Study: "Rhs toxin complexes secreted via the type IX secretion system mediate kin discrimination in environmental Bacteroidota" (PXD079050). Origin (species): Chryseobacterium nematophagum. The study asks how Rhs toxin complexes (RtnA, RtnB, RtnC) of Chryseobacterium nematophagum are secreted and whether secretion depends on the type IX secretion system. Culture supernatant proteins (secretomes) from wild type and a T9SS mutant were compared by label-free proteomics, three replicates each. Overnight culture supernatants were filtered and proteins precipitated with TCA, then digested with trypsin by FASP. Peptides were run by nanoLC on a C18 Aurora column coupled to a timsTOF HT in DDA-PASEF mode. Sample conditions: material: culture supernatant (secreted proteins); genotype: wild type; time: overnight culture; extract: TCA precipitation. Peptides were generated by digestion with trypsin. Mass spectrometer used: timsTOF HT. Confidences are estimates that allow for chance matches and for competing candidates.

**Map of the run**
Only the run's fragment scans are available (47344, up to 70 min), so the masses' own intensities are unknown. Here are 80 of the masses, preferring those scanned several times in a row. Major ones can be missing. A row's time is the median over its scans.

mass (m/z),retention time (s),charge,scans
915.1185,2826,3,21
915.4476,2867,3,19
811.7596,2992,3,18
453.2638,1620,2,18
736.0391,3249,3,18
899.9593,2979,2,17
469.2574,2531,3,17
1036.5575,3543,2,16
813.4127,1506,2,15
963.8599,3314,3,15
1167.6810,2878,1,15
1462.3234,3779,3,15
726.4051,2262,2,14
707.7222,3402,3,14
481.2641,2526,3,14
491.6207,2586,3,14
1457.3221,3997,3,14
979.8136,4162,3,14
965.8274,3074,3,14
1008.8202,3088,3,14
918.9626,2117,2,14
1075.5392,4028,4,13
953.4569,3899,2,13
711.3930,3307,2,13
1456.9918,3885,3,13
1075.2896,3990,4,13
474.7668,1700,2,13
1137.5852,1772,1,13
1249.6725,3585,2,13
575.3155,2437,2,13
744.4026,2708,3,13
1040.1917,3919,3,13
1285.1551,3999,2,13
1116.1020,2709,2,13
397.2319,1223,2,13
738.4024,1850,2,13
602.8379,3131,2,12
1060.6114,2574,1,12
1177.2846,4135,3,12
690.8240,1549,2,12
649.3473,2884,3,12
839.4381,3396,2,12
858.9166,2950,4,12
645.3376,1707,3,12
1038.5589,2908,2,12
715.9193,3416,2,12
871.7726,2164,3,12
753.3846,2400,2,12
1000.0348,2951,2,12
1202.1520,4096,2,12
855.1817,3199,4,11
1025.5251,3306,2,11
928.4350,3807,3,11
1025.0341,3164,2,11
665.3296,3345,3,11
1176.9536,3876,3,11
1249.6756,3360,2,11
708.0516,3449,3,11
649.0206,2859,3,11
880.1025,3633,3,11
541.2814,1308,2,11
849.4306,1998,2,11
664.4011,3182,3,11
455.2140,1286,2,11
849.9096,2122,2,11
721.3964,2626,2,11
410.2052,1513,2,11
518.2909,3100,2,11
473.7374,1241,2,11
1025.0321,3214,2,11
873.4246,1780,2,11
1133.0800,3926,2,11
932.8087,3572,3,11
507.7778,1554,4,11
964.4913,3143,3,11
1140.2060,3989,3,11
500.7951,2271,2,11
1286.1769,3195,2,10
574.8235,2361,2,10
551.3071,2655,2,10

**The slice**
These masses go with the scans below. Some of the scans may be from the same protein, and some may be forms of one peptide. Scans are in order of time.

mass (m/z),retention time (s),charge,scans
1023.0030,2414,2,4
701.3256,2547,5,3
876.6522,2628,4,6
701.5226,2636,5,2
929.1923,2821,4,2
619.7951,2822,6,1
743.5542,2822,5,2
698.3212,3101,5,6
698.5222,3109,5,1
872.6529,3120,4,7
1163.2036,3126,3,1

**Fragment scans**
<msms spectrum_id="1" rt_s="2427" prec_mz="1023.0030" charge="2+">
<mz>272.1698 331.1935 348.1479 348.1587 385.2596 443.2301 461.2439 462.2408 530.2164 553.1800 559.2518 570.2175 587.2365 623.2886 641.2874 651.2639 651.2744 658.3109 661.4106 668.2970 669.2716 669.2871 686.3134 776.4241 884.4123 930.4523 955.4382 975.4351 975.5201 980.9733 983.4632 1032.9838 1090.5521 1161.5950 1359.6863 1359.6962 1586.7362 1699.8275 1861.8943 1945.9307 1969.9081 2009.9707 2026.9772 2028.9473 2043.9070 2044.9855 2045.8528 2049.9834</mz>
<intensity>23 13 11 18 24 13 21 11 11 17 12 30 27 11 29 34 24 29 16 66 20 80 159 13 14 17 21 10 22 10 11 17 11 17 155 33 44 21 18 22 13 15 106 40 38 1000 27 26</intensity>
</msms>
Candidates:
1. VSNNN[Deamidated]GVPTADAGADYIIPR (confidence 55%)
2. VSN[Deamidated]NNGVPTADAGADYIIPR (confidence 20%)
3. VSNN[Deamidated]NGVPTADAGADYIIPR (confidence 20%)
These differ only in where the modification sits.
From: T9SS C-terminal target domain-containing protein (D1632_16740, A0A3M7L8S5)
What each peak is, taking the likeliest candidate:
272.1698: y2
385.2596: y3
661.4106: y5
776.4241: y6
975.5201: y9
1090.5521: y10
1161.5950: y11
1359.6863: y13
1945.9307: y19
530.2164: b5
587.2365: b6
686.3134: b7
884.4123: b9
955.4382: b10
570.2175: b6-NH3
668.2970: b7-H2O
669.2871: b7-NH3
658.3109: a7
2044.9855: precursor

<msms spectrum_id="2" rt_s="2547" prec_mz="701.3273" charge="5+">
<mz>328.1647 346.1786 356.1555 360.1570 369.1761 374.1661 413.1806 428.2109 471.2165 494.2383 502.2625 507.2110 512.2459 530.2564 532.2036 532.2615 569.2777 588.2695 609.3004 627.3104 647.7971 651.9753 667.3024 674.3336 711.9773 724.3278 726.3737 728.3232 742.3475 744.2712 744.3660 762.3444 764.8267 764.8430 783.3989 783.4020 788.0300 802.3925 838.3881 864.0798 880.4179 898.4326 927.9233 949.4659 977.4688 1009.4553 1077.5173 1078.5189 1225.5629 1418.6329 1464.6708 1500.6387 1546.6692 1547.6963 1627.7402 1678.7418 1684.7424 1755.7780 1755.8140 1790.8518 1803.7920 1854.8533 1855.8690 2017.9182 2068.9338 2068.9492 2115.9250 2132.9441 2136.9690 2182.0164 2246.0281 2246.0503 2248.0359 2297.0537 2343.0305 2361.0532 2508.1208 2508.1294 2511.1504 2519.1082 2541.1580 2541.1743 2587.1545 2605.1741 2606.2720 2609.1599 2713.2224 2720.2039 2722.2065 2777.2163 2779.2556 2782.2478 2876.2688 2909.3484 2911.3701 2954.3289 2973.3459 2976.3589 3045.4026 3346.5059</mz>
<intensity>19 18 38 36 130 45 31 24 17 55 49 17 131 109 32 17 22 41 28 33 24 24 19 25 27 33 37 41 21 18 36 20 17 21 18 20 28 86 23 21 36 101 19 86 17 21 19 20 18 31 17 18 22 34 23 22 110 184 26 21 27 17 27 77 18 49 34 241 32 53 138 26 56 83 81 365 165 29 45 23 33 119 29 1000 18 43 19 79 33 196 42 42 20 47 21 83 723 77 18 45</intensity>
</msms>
Candidates:
1. GVTGSGAPVGDPFDIDYVAHEM[Oxidation]GHQFGANHTFR (confidence 99%)
From: T9SS C-terminal target domain-containing protein (D1632_16740, A0A3M7L8S5)
What each peak is:
674.3336: y5
802.3925: y7
949.4659: y8
1077.5173: y9
1418.6329: y12
1547.6963: y13
1684.7424: y14
1755.7780: y15
1854.8533: y16
927.9233: y16^2+
2017.9182: y17
1009.4553: y17^2+
2132.9441: y18
2246.0281: y19
2361.0532: y20
2508.1208: y21
2605.1741: y22
2720.2039: y23
2777.2163: y24
2876.2688: y25
2973.3459: y26
3346.5059: y31
530.2564: b7
627.3104: b8
726.3737: b9
783.3989: b10
898.4326: b11
1790.8518: y16-CH4SO
2068.9338: y18-CH4SO
2115.9250: y18-NH3
2182.0164: y19-CH4SO
2297.0537: y20-CH4SO
2343.0305: y20-H2O
2541.1743: y22-CH4SO
2587.1545: y22-H2O
2713.2224: y24-CH4SO
2909.3484: y26-CH4SO
512.2459: b7-H2O
609.3004: b8-H2O
880.4179: b11-H2O
977.4688: b12-H2O
502.2625: a7
360.1570: int. DPF
369.1761: int. PVGD
507.2110: int. DIDY
588.2695: int. PFDID
1078.5189: y9 isotope
1855.8690: y16 isotope

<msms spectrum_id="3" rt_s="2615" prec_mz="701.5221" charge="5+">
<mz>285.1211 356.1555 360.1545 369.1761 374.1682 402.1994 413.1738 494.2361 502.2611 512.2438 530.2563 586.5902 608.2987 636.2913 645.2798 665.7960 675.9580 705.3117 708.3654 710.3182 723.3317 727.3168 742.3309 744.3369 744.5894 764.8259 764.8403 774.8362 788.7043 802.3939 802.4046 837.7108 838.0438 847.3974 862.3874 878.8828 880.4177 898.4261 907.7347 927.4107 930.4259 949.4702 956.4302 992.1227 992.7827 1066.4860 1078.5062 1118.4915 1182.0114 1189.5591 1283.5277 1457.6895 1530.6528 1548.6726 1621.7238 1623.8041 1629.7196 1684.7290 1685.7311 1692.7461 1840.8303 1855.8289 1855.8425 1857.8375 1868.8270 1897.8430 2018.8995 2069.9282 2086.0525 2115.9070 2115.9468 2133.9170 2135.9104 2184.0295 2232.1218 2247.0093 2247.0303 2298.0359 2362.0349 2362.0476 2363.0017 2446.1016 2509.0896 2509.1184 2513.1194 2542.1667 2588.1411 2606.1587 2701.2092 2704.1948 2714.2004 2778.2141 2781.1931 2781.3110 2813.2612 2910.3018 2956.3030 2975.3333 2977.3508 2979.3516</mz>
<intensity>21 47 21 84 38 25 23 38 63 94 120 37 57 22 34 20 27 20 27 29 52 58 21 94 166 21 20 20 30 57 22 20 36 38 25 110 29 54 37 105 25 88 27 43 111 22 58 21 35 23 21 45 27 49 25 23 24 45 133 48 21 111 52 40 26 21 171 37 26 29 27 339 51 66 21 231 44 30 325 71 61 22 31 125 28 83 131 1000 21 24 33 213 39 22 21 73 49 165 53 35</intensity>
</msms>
Against scan 2, this peptide measures about 0.97 Da heavier. The peaks in common include scan 2's b7, b11, y7 and y8. Shifted by that mass: that scan's y9 to 1078.5062, y13 to 1548.6726, y14 to 1685.7311, y16 to 1855.8289, y17 to 2018.8995.
Candidates:
1. GVTGSGAPVGDPFDIDYVAHEM[Oxidation]GHQ[Deamidated]FGANHTFR (confidence 98%)
From: T9SS C-terminal target domain-containing protein (D1632_16740, A0A3M7L8S5)
What each peak is:
802.3939: y7
949.4702: y8
1078.5062: y9
710.3182: y12^2+
1548.6726: y13
774.8362: y13^2+
1685.7311: y14
878.8828: y15^2+
1855.8289: y16
2018.8995: y17
2133.9170: y18
2247.0093: y19
2362.0349: y20
2509.0896: y21
2606.1587: y22
907.7347: y23^3+
2778.2141: y24
992.1227: y26^3+
402.1994: b5
530.2563: b7
898.4261: b11
1530.6528: y13-H2O
1621.7238: y14-CH4SO
2069.9282: y18-CH4SO
2115.9070: y18-H2O
2298.0359: y20-CH4SO
2542.1667: y22-CH4SO
2588.1411: y22-H2O
2704.1948: y23-NH3
2714.2004: y24-CH4SO
2956.3030: y26-H2O
512.2438: b7-H2O
708.3654: b9-H2O
880.4177: b11-H2O
2813.2612: b28-NH3
502.2611: a7
360.1545: int. DPF
369.1761: int. PVGD

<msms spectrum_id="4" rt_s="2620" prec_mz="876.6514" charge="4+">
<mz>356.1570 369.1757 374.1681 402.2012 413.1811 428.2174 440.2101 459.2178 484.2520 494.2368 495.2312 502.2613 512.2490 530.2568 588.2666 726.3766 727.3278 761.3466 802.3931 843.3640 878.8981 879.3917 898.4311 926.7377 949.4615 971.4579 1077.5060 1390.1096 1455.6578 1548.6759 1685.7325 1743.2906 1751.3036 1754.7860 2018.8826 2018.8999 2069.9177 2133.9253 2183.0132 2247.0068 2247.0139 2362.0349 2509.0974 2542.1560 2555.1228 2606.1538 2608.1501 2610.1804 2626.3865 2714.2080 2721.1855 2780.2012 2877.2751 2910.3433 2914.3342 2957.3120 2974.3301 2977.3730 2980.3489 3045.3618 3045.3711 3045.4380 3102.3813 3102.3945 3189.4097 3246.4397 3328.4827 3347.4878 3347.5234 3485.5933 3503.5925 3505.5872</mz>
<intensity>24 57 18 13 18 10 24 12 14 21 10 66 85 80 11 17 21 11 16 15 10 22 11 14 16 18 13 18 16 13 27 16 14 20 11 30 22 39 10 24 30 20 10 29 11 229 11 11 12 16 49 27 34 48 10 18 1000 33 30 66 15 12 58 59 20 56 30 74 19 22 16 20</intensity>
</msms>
The same neutral mass as scan 3, at another charge and at about the same time. The peaks in common include that scan's y13, y14, y17, y18, y19, y20, y21 and y22.
Candidates:
1. GVTGSGAPVGDPFDIDYVAHEM[Oxidation]GHQ[Deamidated]FGANHTFR (confidence 75%)
2. another sequence or form (confidence 25%)
From: T9SS C-terminal target domain-containing protein (D1632_16740, A0A3M7L8S5), if the peptide is right
What each peak is:
802.3931: y7
949.4615: y8
1548.6759: y13
1685.7325: y14
843.3640: y14^2+
2018.8999: y17
2133.9253: y18
2247.0068: y19
2362.0349: y20
2509.0974: y21
2606.1538: y22
2721.1855: y23
926.7377: y24^3+
2877.2751: y25
2974.3301: y26
3045.3618: y27
3102.3813: y28
3189.4097: y29
3246.4397: y30
3347.4878: y31
402.2012: b5
459.2178: b6
530.2568: b7
726.3766: b9
898.4311: b11
2555.1228: b25
2069.9177: y18-CH4SO
2183.0132: y19-CH4SO
2542.1560: y22-CH4SO
2714.2080: y24-CH4SO
2910.3433: y26-CH4SO
2957.3120: y26-NH3
512.2490: b7-H2O
502.2613: a7
3503.5925: precursor
369.1757: int. PVGD
588.2666: int. PFDID

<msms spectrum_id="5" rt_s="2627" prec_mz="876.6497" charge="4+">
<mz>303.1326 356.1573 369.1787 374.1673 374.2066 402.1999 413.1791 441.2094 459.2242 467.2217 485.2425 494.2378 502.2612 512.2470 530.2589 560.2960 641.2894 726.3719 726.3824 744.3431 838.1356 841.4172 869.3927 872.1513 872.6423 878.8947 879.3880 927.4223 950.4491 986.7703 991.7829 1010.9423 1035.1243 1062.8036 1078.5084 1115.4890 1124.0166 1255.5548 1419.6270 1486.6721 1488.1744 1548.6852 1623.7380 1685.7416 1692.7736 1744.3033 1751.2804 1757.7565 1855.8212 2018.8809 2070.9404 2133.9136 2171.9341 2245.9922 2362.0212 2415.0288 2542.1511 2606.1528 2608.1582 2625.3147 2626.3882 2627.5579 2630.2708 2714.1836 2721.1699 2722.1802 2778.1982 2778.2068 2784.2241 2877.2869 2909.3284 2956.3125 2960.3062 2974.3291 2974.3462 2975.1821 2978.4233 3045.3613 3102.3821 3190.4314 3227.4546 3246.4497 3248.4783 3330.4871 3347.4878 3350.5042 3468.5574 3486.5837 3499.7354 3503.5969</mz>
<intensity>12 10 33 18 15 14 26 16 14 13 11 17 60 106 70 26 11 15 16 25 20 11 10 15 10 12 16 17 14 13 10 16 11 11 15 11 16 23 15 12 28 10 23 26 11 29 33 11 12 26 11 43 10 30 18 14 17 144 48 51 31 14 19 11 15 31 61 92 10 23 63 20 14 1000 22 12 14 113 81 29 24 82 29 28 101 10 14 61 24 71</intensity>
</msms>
Same neutral mass as scan 3, at another charge and at about the same time. A modification may sit on another residue here, which would move the fragments between the two sites. Shared peaks include scan 3's y14, y15^2+, y16, y17, y18, y20, y22 and y24.
Candidates:
1. GVTGSGAPVGDPFDIDYVAHEM[Oxidation]GHQFGAN[Deamidated]HTFR (confidence 85%)
2. GVTGSGAPVGDPFDIDYVAHEM[Oxidation]GHQ[Deamidated]FGANHTFR (confidence 5%)
These differ only in where the modification sits.
From: T9SS C-terminal target domain-containing protein (D1632_16740, A0A3M7L8S5)
What each peak is, taking the likeliest candidate:
560.2960: y4
950.4491: y8
1078.5084: y9
1419.6270: y12
1548.6852: y13
1685.7416: y14
878.8947: y15^2+
1855.8212: y16
2018.8809: y17
2133.9136: y18
1124.0166: y19^2+
2362.0212: y20
2606.1528: y22
869.3927: y22^3+
2721.1699: y23
2778.1982: y24
2877.2869: y25
2974.3291: y26
3045.3613: y27
3102.3821: y28
3246.4497: y30
1623.7380: y30^2+
3347.4878: y31
402.1999: b5
459.2242: b6
530.2589: b7
726.3824: b9
467.2217: y8-NH3^2+
1255.5548: y11-NH3
1692.7736: y15-CH4SO
1115.4890: y19-NH3^2+
2542.1511: y22-CH4SO
2956.3125: y26-H2O
3330.4871: y31-NH3
441.2094: b6-H2O
512.2470: b7-H2O
374.2066: a5
502.2612: a7
872.1513: precursor-H2O^4+
3503.5969: precursor
303.1326: int. TGSG
369.1787: int. PVGD
2722.1802: y23 isotope

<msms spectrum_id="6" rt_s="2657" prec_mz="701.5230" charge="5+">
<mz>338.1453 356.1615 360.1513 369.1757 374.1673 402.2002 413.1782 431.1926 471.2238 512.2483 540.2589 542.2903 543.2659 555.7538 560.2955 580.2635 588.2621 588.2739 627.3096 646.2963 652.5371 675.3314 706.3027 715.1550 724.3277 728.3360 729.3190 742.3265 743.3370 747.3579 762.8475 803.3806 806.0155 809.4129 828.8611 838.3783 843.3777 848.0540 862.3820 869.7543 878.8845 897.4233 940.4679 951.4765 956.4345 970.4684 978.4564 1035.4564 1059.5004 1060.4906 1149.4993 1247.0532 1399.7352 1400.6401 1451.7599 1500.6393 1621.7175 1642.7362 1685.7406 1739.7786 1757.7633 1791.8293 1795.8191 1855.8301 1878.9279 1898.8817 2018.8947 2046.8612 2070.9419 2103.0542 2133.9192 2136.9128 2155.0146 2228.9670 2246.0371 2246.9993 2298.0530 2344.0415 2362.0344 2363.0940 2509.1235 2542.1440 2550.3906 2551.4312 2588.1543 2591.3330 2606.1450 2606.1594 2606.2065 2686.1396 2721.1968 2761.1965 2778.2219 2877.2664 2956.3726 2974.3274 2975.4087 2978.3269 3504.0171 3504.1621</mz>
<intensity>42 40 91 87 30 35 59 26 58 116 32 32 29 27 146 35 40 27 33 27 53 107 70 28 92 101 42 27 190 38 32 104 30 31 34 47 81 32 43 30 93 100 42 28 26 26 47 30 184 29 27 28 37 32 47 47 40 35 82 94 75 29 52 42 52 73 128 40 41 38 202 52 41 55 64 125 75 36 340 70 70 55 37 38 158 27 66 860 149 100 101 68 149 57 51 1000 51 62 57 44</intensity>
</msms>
Same precursor as scan 3. A modification may sit on another residue here, which would move the fragments between the two sites. Shared peaks include that scan's y16, y17, y18, y19, y20, y21, y22 and y24.
Candidates:
1. GVTGSGAPVGDPFDIDYVAHEM[Oxidation]GHQFGAN[Deamidated]HTFR (confidence 98%)
From: T9SS C-terminal target domain-containing protein (D1632_16740, A0A3M7L8S5)
What each peak is:
560.2955: y4
675.3314: y5
803.3806: y7
1685.7406: y14
843.3777: y14^2+
878.8845: y15^2+
1855.8301: y16
2018.8947: y17
2133.9192: y18
2246.9993: y19
2362.0344: y20
2509.1235: y21
2606.1450: y22
2721.1968: y23
2778.2219: y24
2877.2664: y25
2974.3274: y26
1149.4993: y32^3+
402.2002: b5
627.3096: b8
978.4564: b20^2+
542.2903: y4-H2O
543.2659: y4-NH3
728.3360: y6-H2O
729.3190: y6-NH3
1060.4906: y9-H2O
1621.7175: y14-CH4SO
1791.8293: y16-CH4SO
2228.9670: y19-H2O
2344.0415: y20-H2O
2542.1440: y22-CH4SO
2588.1543: y22-H2O
2761.1965: y24-NH3
512.2483: b7-H2O
338.1453: int. AHE
369.1757: int. PVGD

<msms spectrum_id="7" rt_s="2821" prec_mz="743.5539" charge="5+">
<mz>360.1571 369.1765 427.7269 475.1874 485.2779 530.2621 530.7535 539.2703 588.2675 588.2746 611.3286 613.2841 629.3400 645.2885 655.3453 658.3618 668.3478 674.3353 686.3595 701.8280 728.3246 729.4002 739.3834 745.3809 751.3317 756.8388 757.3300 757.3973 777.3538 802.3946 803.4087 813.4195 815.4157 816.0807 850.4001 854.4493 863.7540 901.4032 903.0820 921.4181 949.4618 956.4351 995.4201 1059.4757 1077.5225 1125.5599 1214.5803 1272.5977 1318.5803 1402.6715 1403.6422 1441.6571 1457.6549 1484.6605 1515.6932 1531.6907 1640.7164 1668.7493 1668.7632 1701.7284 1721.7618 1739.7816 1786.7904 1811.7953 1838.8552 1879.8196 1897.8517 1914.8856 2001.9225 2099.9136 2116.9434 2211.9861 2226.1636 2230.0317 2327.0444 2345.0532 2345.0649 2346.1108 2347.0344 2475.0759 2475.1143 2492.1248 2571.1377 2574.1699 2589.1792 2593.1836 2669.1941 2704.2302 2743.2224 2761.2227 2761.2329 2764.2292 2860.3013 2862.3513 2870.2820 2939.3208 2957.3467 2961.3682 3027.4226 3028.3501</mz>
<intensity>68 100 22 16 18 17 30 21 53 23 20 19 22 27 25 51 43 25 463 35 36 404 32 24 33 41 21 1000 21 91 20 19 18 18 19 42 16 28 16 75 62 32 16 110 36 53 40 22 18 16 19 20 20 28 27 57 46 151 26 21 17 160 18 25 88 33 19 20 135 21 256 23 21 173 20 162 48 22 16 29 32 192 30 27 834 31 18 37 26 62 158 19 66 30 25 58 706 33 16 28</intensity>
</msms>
Against scan 2, the neutral mass is about 211.13 Da heavier. The peaks in common include that scan's y5, y7, y8 and y9.
Candidates:
1. ARGVTGSGAPVGDPFDIDYVAHEMGHQFGANHTFR (confidence 98%)
From: T9SS C-terminal target domain-containing protein (D1632_16740, A0A3M7L8S5)
What each peak is:
674.3353: y5
745.3809: y6
802.3946: y7
949.4618: y8
1077.5225: y9
539.2703: y9^2+
1214.5803: y10
701.8280: y12^2+
1531.6907: y13
1668.7493: y14
1739.7816: y15
1838.8552: y16
2001.9225: y17
2116.9434: y18
2230.0317: y19
2345.0532: y20
2492.1248: y21
2589.1792: y22
2704.2302: y23
2761.2227: y24
2860.3013: y25
2957.3467: y26
3028.3501: y27
485.2779: b5
629.3400: b7
686.3595: b8
757.3973: b9
854.4493: b10
427.7269: b10^2+
1125.5599: b13
530.2621: y9-H2O^2+
530.7535: y9-NH3^2+
1721.7618: y15-H2O
2099.9136: y18-NH3
2327.0444: y20-H2O
2475.0759: y21-NH3
2571.1377: y22-H2O
2743.2224: y24-H2O
2939.3208: y26-H2O
611.3286: b7-H2O
668.3478: b8-H2O
739.3834: b9-H2O
658.3618: a8
729.4002: a9
360.1571: int. DPF
369.1765: int. PVGD
588.2675: int. PFDID
751.3317: int. PFDIDY

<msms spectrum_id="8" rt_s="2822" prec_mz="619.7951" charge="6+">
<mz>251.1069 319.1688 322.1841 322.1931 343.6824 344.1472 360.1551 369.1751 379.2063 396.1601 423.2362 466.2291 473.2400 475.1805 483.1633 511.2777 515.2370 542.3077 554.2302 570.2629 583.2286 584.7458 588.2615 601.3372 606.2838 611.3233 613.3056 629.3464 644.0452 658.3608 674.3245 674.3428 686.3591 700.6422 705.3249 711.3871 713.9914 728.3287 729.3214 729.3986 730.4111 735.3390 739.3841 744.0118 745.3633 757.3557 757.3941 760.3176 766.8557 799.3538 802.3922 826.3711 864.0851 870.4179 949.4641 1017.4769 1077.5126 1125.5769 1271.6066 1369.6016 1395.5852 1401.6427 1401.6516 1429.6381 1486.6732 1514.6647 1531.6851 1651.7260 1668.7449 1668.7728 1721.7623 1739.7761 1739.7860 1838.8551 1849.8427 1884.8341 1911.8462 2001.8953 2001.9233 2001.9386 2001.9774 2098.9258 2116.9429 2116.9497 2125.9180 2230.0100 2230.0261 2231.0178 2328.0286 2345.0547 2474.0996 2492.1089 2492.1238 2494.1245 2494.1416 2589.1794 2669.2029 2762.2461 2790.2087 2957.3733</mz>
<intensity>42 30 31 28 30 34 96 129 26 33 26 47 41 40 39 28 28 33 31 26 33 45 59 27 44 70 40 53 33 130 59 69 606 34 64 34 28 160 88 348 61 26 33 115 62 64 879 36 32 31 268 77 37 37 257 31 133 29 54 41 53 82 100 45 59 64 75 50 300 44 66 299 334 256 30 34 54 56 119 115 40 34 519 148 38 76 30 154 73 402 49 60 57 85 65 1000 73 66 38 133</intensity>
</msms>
The same neutral mass as scan 7, at another charge and at about the same time. Recurring here: that scan's y16, y17, y18, y19, y20, y21, y22 and y26.
Candidates:
1. ARGVTGSGAPVGDPFDIDYVAHEMGHQFGANHTFR (confidence 98%)
From: T9SS C-terminal target domain-containing protein (D1632_16740, A0A3M7L8S5)
What each peak is:
322.1841: y2
423.2362: y3
674.3428: y5
745.3633: y6
802.3922: y7
949.4641: y8
1077.5126: y9
1271.6066: y11
1531.6851: y13
1668.7449: y14
1739.7860: y15
1838.8551: y16
2001.9233: y17
2116.9429: y18
2230.0261: y19
744.0118: y19^3+
2345.0547: y20
2492.1238: y21
2589.1794: y22
2957.3733: y26
542.3077: b6
629.3464: b7
686.3591: b8
343.6824: b8^2+
757.3941: b9
379.2063: b9^2+
1125.5769: b13
466.2291: y8-H2O^2+
1651.7260: y14-NH3
826.3711: y14-NH3^2+
1721.7623: y15-H2O
2098.9258: y18-H2O
2328.0286: y20-NH3
2474.0996: y21-H2O
611.3233: b7-H2O
739.3841: b9-H2O
658.3608: a8
729.3986: a9
344.1472: int. DID
360.1551: int. DPF
369.1751: int. PVGD
473.2400: int. PFDI
475.1805: int. DPFD

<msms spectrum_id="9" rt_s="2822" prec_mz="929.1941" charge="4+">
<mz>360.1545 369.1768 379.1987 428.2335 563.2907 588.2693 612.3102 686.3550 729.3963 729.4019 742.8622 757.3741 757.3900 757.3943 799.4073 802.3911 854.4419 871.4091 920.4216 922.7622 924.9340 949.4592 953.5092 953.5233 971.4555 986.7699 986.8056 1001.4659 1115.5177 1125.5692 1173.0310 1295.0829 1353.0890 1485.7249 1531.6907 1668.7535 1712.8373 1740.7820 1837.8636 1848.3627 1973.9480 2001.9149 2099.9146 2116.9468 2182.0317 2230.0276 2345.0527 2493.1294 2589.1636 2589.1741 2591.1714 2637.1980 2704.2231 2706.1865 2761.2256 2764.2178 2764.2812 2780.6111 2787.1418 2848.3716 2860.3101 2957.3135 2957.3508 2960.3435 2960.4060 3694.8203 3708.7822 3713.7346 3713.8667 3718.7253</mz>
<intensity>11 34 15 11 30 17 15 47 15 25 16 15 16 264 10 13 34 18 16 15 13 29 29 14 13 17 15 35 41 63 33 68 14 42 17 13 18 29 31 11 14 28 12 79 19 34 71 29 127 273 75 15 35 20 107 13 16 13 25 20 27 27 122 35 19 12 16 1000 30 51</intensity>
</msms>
The same neutral mass as scan 7, in a different charge state and at about the same time. Recurring here: that scan's y18, y19, y20, y22, y23, y24, y25 and y26.
Candidates:
1. ARGVTGSGAPVGDPFDIDYVAHEMGHQFGANHTFR (confidence 90%)
From: T9SS C-terminal target domain-containing protein (D1632_16740, A0A3M7L8S5)
What each peak is:
802.3911: y7
949.4592: y8
1531.6907: y13
1668.7535: y14
2001.9149: y17
1001.4659: y17^2+
2116.9468: y18
2230.0276: y19
1115.5177: y19^2+
2345.0527: y20
1173.0310: y20^2+
2589.1741: y22
1295.0829: y22^2+
2704.2231: y23
2761.2256: y24
2860.3101: y25
2957.3508: y26
686.3550: b8
757.3943: b9
379.1987: b9^2+
854.4419: b10
953.5233: b11
1125.5692: b13
563.2907: b13^2+
742.8622: b16^2+
799.4073: b17^2+
1712.8373: b18
2637.1980: b26
971.4555: b28^3+
2099.9146: y18-NH3
612.3102: b7-NH3
729.4019: a9
924.9340: precursor-NH3^4+
3713.7346: precursor
360.1545: int. DPF
369.1768: int. PVGD
588.2693: int. PFDID

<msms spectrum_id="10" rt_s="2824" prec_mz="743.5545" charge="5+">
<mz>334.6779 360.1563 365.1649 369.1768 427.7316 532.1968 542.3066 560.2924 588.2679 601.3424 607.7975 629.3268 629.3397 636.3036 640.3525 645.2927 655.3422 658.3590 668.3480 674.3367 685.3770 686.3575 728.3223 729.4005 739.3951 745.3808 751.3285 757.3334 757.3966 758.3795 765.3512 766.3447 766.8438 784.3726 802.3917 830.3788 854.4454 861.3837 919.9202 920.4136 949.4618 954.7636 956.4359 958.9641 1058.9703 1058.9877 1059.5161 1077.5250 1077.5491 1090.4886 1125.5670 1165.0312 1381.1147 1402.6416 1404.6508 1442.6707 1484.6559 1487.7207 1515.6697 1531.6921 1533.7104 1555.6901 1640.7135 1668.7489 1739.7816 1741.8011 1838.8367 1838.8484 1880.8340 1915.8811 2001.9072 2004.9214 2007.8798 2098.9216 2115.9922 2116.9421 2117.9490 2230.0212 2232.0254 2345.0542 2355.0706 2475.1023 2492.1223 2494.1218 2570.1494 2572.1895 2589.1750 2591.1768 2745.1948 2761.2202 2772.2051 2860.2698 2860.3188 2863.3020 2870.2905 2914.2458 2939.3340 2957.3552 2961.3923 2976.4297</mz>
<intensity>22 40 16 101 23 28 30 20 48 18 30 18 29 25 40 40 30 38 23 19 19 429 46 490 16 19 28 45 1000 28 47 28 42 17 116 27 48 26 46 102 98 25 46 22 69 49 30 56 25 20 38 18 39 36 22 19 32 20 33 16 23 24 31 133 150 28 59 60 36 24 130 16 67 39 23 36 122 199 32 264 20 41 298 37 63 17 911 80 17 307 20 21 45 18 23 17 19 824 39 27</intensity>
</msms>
Same precursor as scan 7 and at about the same time. Shared peaks include that scan's y18, y19, y20, y21, y22, y24, y25 and y26.
Candidates:
1. ARGVTGSGAPVGDPFDIDYVAHEMGHQFGANHTFR (confidence 98%)
From: T9SS C-terminal target domain-containing protein (D1632_16740, A0A3M7L8S5)
What each peak is:
560.2924: y4
674.3367: y5
745.3808: y6
802.3917: y7
949.4618: y8
1077.5250: y9
607.7975: y10^2+
636.3036: y11^2+
1402.6416: y12
1531.6921: y13
766.3447: y13^2+
1668.7489: y14
1739.7816: y15
1838.8484: y16
919.9202: y16^2+
2001.9072: y17
2116.9421: y18
1058.9703: y18^2+
2230.0212: y19
2345.0542: y20
2492.1223: y21
2589.1750: y22
2761.2202: y24
1381.1147: y24^2+
2860.2698: y25
2957.3552: y26
542.3066: b6
629.3397: b7
686.3575: b8
757.3966: b9
854.4454: b10
427.7316: b10^2+
1125.5670: b13
1059.5161: y9-H2O
757.3334: y13-H2O^2+
861.3837: y15-H2O^2+
2098.9216: y18-H2O
2475.1023: y21-NH3
2939.3340: y26-H2O
668.3480: b8-H2O
334.6779: b8-H2O^2+
739.3951: b9-H2O
601.3424: a7
658.3590: a8
729.4005: a9
360.1563: int. DPF
369.1768: int. PVGD
588.2679: int. PFDID
751.3285: int. PFDIDY
766.8438: y13^2+ isotope

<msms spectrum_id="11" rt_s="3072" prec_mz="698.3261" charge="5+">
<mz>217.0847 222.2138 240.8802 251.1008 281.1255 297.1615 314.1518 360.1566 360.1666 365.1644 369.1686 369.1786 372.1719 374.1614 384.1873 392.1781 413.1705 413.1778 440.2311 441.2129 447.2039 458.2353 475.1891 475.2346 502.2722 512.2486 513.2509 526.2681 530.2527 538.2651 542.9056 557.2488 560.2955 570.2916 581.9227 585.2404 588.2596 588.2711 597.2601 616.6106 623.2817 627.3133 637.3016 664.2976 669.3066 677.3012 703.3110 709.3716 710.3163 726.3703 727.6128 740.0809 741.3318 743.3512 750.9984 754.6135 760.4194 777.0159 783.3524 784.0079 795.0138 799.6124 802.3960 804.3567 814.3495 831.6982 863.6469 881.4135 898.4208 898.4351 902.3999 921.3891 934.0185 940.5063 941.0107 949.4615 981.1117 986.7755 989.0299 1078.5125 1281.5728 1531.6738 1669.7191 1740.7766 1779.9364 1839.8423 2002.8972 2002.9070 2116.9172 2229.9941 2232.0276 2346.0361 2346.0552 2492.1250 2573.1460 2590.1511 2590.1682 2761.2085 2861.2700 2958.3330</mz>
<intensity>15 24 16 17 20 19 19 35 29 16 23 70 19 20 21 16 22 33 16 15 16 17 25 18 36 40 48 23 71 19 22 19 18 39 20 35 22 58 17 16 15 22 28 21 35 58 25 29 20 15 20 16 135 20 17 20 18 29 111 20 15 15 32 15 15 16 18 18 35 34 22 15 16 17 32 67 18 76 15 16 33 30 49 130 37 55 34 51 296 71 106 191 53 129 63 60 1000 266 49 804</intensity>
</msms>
Relative to scan 5, the neutral mass is about 15.98 Da lighter. Shared peaks include scan 5's b7, b9, y4 and y9. Shifted by that mass: scan 5's y16 to 1839.8423, y17 to 2002.8972, y20 to 2346.0361, y22 to 2590.1511, y25 to 2861.2700.
Candidates:
1. GVTGSGAPVGDPFDIDYVAHEMGHQ[Deamidated]FGANHTFR (confidence 85%)
2. another sequence or form (confidence 15%)
From: T9SS C-terminal target domain-containing protein (D1632_16740, A0A3M7L8S5)
What each peak is:
560.2955: y4
802.3960: y7
949.4615: y8
475.2346: y8^2+
1078.5125: y9
360.1666: y9^3+
1669.7191: y14
557.2488: y14^3+
1740.7766: y15
1839.8423: y16
2002.8972: y17
2346.0361: y20
831.6982: y21^3+
2590.1511: y22
902.3999: y23^3+
921.3891: y24^3+
2861.2700: y25
2958.3330: y26
986.7755: y26^3+
530.2527: b7
627.3133: b8
726.3703: b9
898.4208: b11
2573.1460: y22-NH3
297.1615: b4-H2O
384.1873: b5-H2O
441.2129: b6-H2O
512.2486: b7-H2O
360.1566: int. DPF
369.1786: int. PVGD
392.1781: int. IDY

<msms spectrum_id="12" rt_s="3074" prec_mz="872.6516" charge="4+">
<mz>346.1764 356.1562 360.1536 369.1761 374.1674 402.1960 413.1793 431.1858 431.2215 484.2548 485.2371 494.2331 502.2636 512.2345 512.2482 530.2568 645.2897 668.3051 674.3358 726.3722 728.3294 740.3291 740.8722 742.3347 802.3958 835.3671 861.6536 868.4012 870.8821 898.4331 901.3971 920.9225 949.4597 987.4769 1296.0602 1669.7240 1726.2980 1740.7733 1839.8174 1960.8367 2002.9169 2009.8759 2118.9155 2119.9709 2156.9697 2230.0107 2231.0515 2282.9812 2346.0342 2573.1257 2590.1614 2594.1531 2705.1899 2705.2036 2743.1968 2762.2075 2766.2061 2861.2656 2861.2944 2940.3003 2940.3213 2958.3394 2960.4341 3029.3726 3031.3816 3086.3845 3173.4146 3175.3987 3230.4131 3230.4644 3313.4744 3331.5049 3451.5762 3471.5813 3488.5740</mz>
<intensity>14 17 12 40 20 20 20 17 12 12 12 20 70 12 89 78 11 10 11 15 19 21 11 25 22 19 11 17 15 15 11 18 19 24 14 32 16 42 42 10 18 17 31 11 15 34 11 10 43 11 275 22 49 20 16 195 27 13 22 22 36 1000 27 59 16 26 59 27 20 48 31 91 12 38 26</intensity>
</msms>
Same neutral mass as scan 11, at another charge and at about the same time. Recurring here: scan 11's y14, y15, y16, y17, y20, y22, y25 and y26.
Candidates:
1. GVTGSGAPVGDPFDIDYVAHEMGHQ[Deamidated]FGANHTFR (confidence 85%)
2. another sequence or form (confidence 15%)
From: T9SS C-terminal target domain-containing protein (D1632_16740, A0A3M7L8S5)
What each peak is:
674.3358: y5
802.3958: y7
949.4597: y8
1669.7240: y14
835.3671: y14^2+
1740.7733: y15
870.8821: y15^2+
1839.8174: y16
2002.9169: y17
668.3051: y17^3+
2231.0515: y19
2346.0342: y20
2590.1614: y22
2705.1899: y23
2762.2075: y24
2861.2656: y25
2958.3394: y26
3029.3726: y27
3086.3845: y28
3173.4146: y29
3230.4131: y30
3331.5049: y31
402.1960: b5
530.2568: b7
726.3722: b9
898.4331: b11
2743.1968: b27
3313.4744: b32
2573.1257: y22-NH3
2940.3213: y26-H2O
512.2482: b7-H2O
502.2636: a7
868.4012: precursor-NH3^4+
360.1536: int. DPF
369.1761: int. PVGD

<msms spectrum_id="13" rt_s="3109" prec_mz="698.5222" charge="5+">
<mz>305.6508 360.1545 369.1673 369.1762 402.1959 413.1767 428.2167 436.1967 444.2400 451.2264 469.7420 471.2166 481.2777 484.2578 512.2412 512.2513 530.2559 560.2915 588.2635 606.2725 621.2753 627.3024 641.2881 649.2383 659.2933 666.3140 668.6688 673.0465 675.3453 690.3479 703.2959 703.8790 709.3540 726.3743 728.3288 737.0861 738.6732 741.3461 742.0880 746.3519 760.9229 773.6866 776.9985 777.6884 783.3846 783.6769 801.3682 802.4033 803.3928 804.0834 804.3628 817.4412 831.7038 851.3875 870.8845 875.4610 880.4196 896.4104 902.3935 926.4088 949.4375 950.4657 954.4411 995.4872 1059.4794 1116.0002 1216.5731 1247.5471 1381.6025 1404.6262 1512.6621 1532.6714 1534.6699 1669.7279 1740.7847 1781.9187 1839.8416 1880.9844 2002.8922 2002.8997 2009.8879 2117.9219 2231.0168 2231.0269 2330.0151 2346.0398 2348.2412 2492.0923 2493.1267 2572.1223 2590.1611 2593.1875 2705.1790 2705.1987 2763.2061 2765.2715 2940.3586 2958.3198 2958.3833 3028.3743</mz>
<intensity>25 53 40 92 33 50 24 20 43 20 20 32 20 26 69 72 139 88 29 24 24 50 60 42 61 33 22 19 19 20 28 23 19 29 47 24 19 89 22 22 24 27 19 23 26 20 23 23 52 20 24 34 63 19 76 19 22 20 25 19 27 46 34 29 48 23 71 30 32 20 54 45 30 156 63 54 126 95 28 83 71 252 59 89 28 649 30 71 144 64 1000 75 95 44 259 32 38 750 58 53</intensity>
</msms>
Candidates:
1. GVTGSGAPVGDPFDIDYVAHEMGHQFGAN[Deamidated]HTFR as its M+1 isotope (confidence 85%)
2. another sequence or form (confidence 15%)
From: T9SS C-terminal target domain-containing protein (D1632_16740, A0A3M7L8S5)
What each peak is:
560.2915: y4
746.3519: y6
803.3928: y7
950.4657: y8
1532.6714: y13
1669.7279: y14
1740.7847: y15
870.8845: y15^2+
1839.8416: y16
2002.8997: y17
2117.9219: y18
1059.4794: y18^2+
2231.0168: y19
1116.0002: y19^2+
2346.0398: y20
2493.1267: y21
831.7038: y21^3+
2590.1611: y22
2705.1790: y23
902.3935: y23^3+
1381.6025: y24^2+
954.4411: y25^3+
2958.3198: y26
402.1959: b5
530.2559: b7
627.3024: b8
726.3743: b9
783.3846: b10
995.4872: b12
2572.1223: y22-H2O
2940.3586: y26-H2O
1534.6699: y28-H2O^2+
512.2513: b7-H2O
880.4196: b11-H2O
360.1545: int. DPF
369.1762: int. PVGD
588.2635: int. PFDID

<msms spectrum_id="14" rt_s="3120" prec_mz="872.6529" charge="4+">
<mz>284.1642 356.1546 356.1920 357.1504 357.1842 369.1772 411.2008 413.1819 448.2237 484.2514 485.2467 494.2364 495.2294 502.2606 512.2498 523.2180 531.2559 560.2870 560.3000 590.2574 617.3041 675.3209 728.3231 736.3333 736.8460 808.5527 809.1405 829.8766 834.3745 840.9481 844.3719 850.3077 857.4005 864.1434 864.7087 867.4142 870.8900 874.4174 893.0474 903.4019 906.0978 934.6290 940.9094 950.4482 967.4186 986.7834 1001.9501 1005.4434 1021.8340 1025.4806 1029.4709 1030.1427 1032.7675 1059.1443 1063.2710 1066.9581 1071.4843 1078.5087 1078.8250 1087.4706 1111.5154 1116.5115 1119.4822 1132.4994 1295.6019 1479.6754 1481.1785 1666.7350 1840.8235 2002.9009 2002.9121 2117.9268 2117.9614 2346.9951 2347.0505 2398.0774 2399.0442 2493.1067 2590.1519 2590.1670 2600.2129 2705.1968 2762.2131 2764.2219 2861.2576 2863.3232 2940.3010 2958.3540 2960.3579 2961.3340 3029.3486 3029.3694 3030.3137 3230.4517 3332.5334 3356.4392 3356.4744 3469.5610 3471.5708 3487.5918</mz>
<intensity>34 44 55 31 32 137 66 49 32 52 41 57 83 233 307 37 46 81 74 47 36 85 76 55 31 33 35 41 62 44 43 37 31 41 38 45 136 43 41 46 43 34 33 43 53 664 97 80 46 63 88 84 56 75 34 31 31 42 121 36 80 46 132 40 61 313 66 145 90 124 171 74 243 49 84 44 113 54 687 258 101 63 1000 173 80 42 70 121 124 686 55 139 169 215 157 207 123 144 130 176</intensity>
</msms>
Same precursor as scan 12. A modification may sit on another residue here, which would move the fragments between the two sites. Recurring here: scan 12's y17, y22, y23, y24, y25, y26, y27 and y30.
Candidates:
1. GVTGSGAPVGDPFDIDYVAHEMGHQFGAN[Deamidated]HTFR (confidence 98%)
From: T9SS C-terminal target domain-containing protein (D1632_16740, A0A3M7L8S5)
What each peak is:
560.3000: y4
675.3209: y5
950.4482: y8
1078.5087: y9
870.8900: y15^2+
2002.9009: y17
1001.9501: y17^2+
2117.9268: y18
2493.1067: y21
2590.1519: y22
1295.6019: y22^2+
2705.1968: y23
2762.2131: y24
2861.2576: y25
2958.3540: y26
1479.6754: y26^2+
986.7834: y26^3+
3029.3694: y27
1029.4709: y28^3+
3230.4517: y30
2940.3010: y26-H2O
512.2498: b7-H2O
3487.5918: precursor
369.1772: int. PVGD

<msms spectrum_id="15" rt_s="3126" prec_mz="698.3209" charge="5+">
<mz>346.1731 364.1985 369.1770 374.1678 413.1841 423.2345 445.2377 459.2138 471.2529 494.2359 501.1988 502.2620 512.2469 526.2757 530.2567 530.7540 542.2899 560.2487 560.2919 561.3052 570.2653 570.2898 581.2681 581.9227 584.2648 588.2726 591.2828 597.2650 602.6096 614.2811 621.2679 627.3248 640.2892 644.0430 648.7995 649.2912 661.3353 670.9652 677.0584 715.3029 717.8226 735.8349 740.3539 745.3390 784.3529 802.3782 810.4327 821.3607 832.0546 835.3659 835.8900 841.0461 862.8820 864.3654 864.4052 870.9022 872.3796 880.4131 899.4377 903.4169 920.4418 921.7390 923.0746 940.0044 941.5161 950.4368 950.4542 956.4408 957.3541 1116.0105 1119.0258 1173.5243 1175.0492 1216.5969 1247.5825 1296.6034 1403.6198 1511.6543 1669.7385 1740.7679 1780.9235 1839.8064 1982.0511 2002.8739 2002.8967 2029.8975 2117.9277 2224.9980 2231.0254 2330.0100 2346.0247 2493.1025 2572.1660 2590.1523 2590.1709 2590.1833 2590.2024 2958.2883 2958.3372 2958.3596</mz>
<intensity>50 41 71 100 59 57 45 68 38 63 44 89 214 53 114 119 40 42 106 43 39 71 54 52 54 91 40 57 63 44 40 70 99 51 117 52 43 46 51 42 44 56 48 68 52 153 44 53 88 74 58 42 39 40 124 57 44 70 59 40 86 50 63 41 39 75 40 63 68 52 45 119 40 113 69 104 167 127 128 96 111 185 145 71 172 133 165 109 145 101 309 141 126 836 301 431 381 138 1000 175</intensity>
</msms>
The same neutral mass as scan 12, in a different charge state. A modification may sit on another residue here, which would move the fragments between the two sites. Shared peaks include scan 12's y15, y15^2+, y16, y17, y19, y20, y22 and y26.
Candidates:
1. GVTGSGAPVGDPFDIDYVAHEMGHQFGAN[Deamidated]HTFR (confidence 65%)
2. GVTGSGAPVGDPFDIDYVAHEMGHQ[Deamidated]FGANHTFR (confidence 20%)
3. another sequence or form (confidence 15%)
These differ only in where the modification sits.
From: T9SS C-terminal target domain-containing protein (D1632_16740, A0A3M7L8S5)
What each peak is, taking the likeliest candidate:
423.2345: y3
560.2919: y4
950.4542: y8
1403.6198: y12
1669.7385: y14
835.3659: y14^2+
1740.7679: y15
870.9022: y15^2+
1839.8064: y16
2002.8967: y17
2117.9277: y18
2231.0254: y19
1116.0105: y19^2+
2346.0247: y20
1173.5243: y20^2+
2493.1025: y21
2590.1523: y22
2958.3372: y26
459.2138: b6
530.2567: b7
542.2899: y4-H2O
530.7540: y9-H2O^2+
2572.1660: y22-H2O
512.2469: b7-H2O
880.4131: b11-H2O
502.2620: a7
369.1770: int. PVGD

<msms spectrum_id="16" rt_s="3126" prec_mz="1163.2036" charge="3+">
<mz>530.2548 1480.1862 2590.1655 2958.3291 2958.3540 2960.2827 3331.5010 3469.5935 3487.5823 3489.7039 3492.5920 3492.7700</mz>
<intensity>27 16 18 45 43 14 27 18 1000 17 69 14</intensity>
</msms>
Candidates:
1. GVTGSGAPVGDPFDIDYVAHEMGHQ[Deamidated]FGANHTFR (confidence 25%)
2. GVTGSGAPVGDPFDIDYVAHEMGHQFGAN[Deamidated]HTFR (confidence 20%)
3. another sequence or form (confidence 55%)
These differ only in where the modification sits.
From: T9SS C-terminal target domain-containing protein (D1632_16740, A0A3M7L8S5), if the peptide is right
What each peak is, taking the likeliest candidate:
2590.1655: y22
2958.3291: y26
3331.5010: y31
530.2548: b7
3487.5823: precursor

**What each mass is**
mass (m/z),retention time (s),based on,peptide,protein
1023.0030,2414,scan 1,VSNNN[Deamidated]GVPTADAGADYIIPR (site uncertain),T9SS C-terminal target domain-containing protein (A0A3M7L8S5)
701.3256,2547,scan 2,GVTGSGAPVGDPFDIDYVAHEM[Oxidation]GHQFGANHTFR,T9SS C-terminal target domain-containing protein (A0A3M7L8S5)
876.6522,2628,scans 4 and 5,GVTGSGAPVGDPFDIDYVAHEM[Oxidation]GHQFGAN[Deamidated]HTFR (site uncertain),T9SS C-terminal target domain-containing protein (A0A3M7L8S5)
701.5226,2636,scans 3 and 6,GVTGSGAPVGDPFDIDYVAHEM[Oxidation]GHQ[Deamidated]FGANHTFR,T9SS C-terminal target domain-containing protein (A0A3M7L8S5)
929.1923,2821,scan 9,ARGVTGSGAPVGDPFDIDYVAHEMGHQFGANHTFR,T9SS C-terminal target domain-containing protein (A0A3M7L8S5)
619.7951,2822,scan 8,ARGVTGSGAPVGDPFDIDYVAHEMGHQFGANHTFR,T9SS C-terminal target domain-containing protein (A0A3M7L8S5)
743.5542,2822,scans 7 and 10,ARGVTGSGAPVGDPFDIDYVAHEMGHQFGANHTFR,T9SS C-terminal target domain-containing protein (A0A3M7L8S5)
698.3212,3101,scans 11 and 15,GVTGSGAPVGDPFDIDYVAHEMGHQ[Deamidated]FGANHTFR,T9SS C-terminal target domain-containing protein (A0A3M7L8S5)
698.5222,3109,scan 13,GVTGSGAPVGDPFDIDYVAHEMGHQFGAN[Deamidated]HTFR as its M+1 isotope,T9SS C-terminal target domain-containing protein (A0A3M7L8S5)
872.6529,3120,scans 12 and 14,GVTGSGAPVGDPFDIDYVAHEMGHQFGAN[Deamidated]HTFR,T9SS C-terminal target domain-containing protein (A0A3M7L8S5)
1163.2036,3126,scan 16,GVTGSGAPVGDPFDIDYVAHEMGHQ[Deamidated]FGANHTFR (only a guess),"T9SS C-terminal target domain-containing protein (A0A3M7L8S5), if the peptide is right"

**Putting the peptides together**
- Scans 1, 2, 3, 5, 6, 7, 8, 9, 10, 11, 12, 13, 14 and 15: 3 peptides of T9SS C-terminal target domain-containing protein (D1632_16740, A0A3M7L8S5). These scans cover residues 315-349 and 416-435 of its 732 residues. Scans 4 and 16 may belong here too.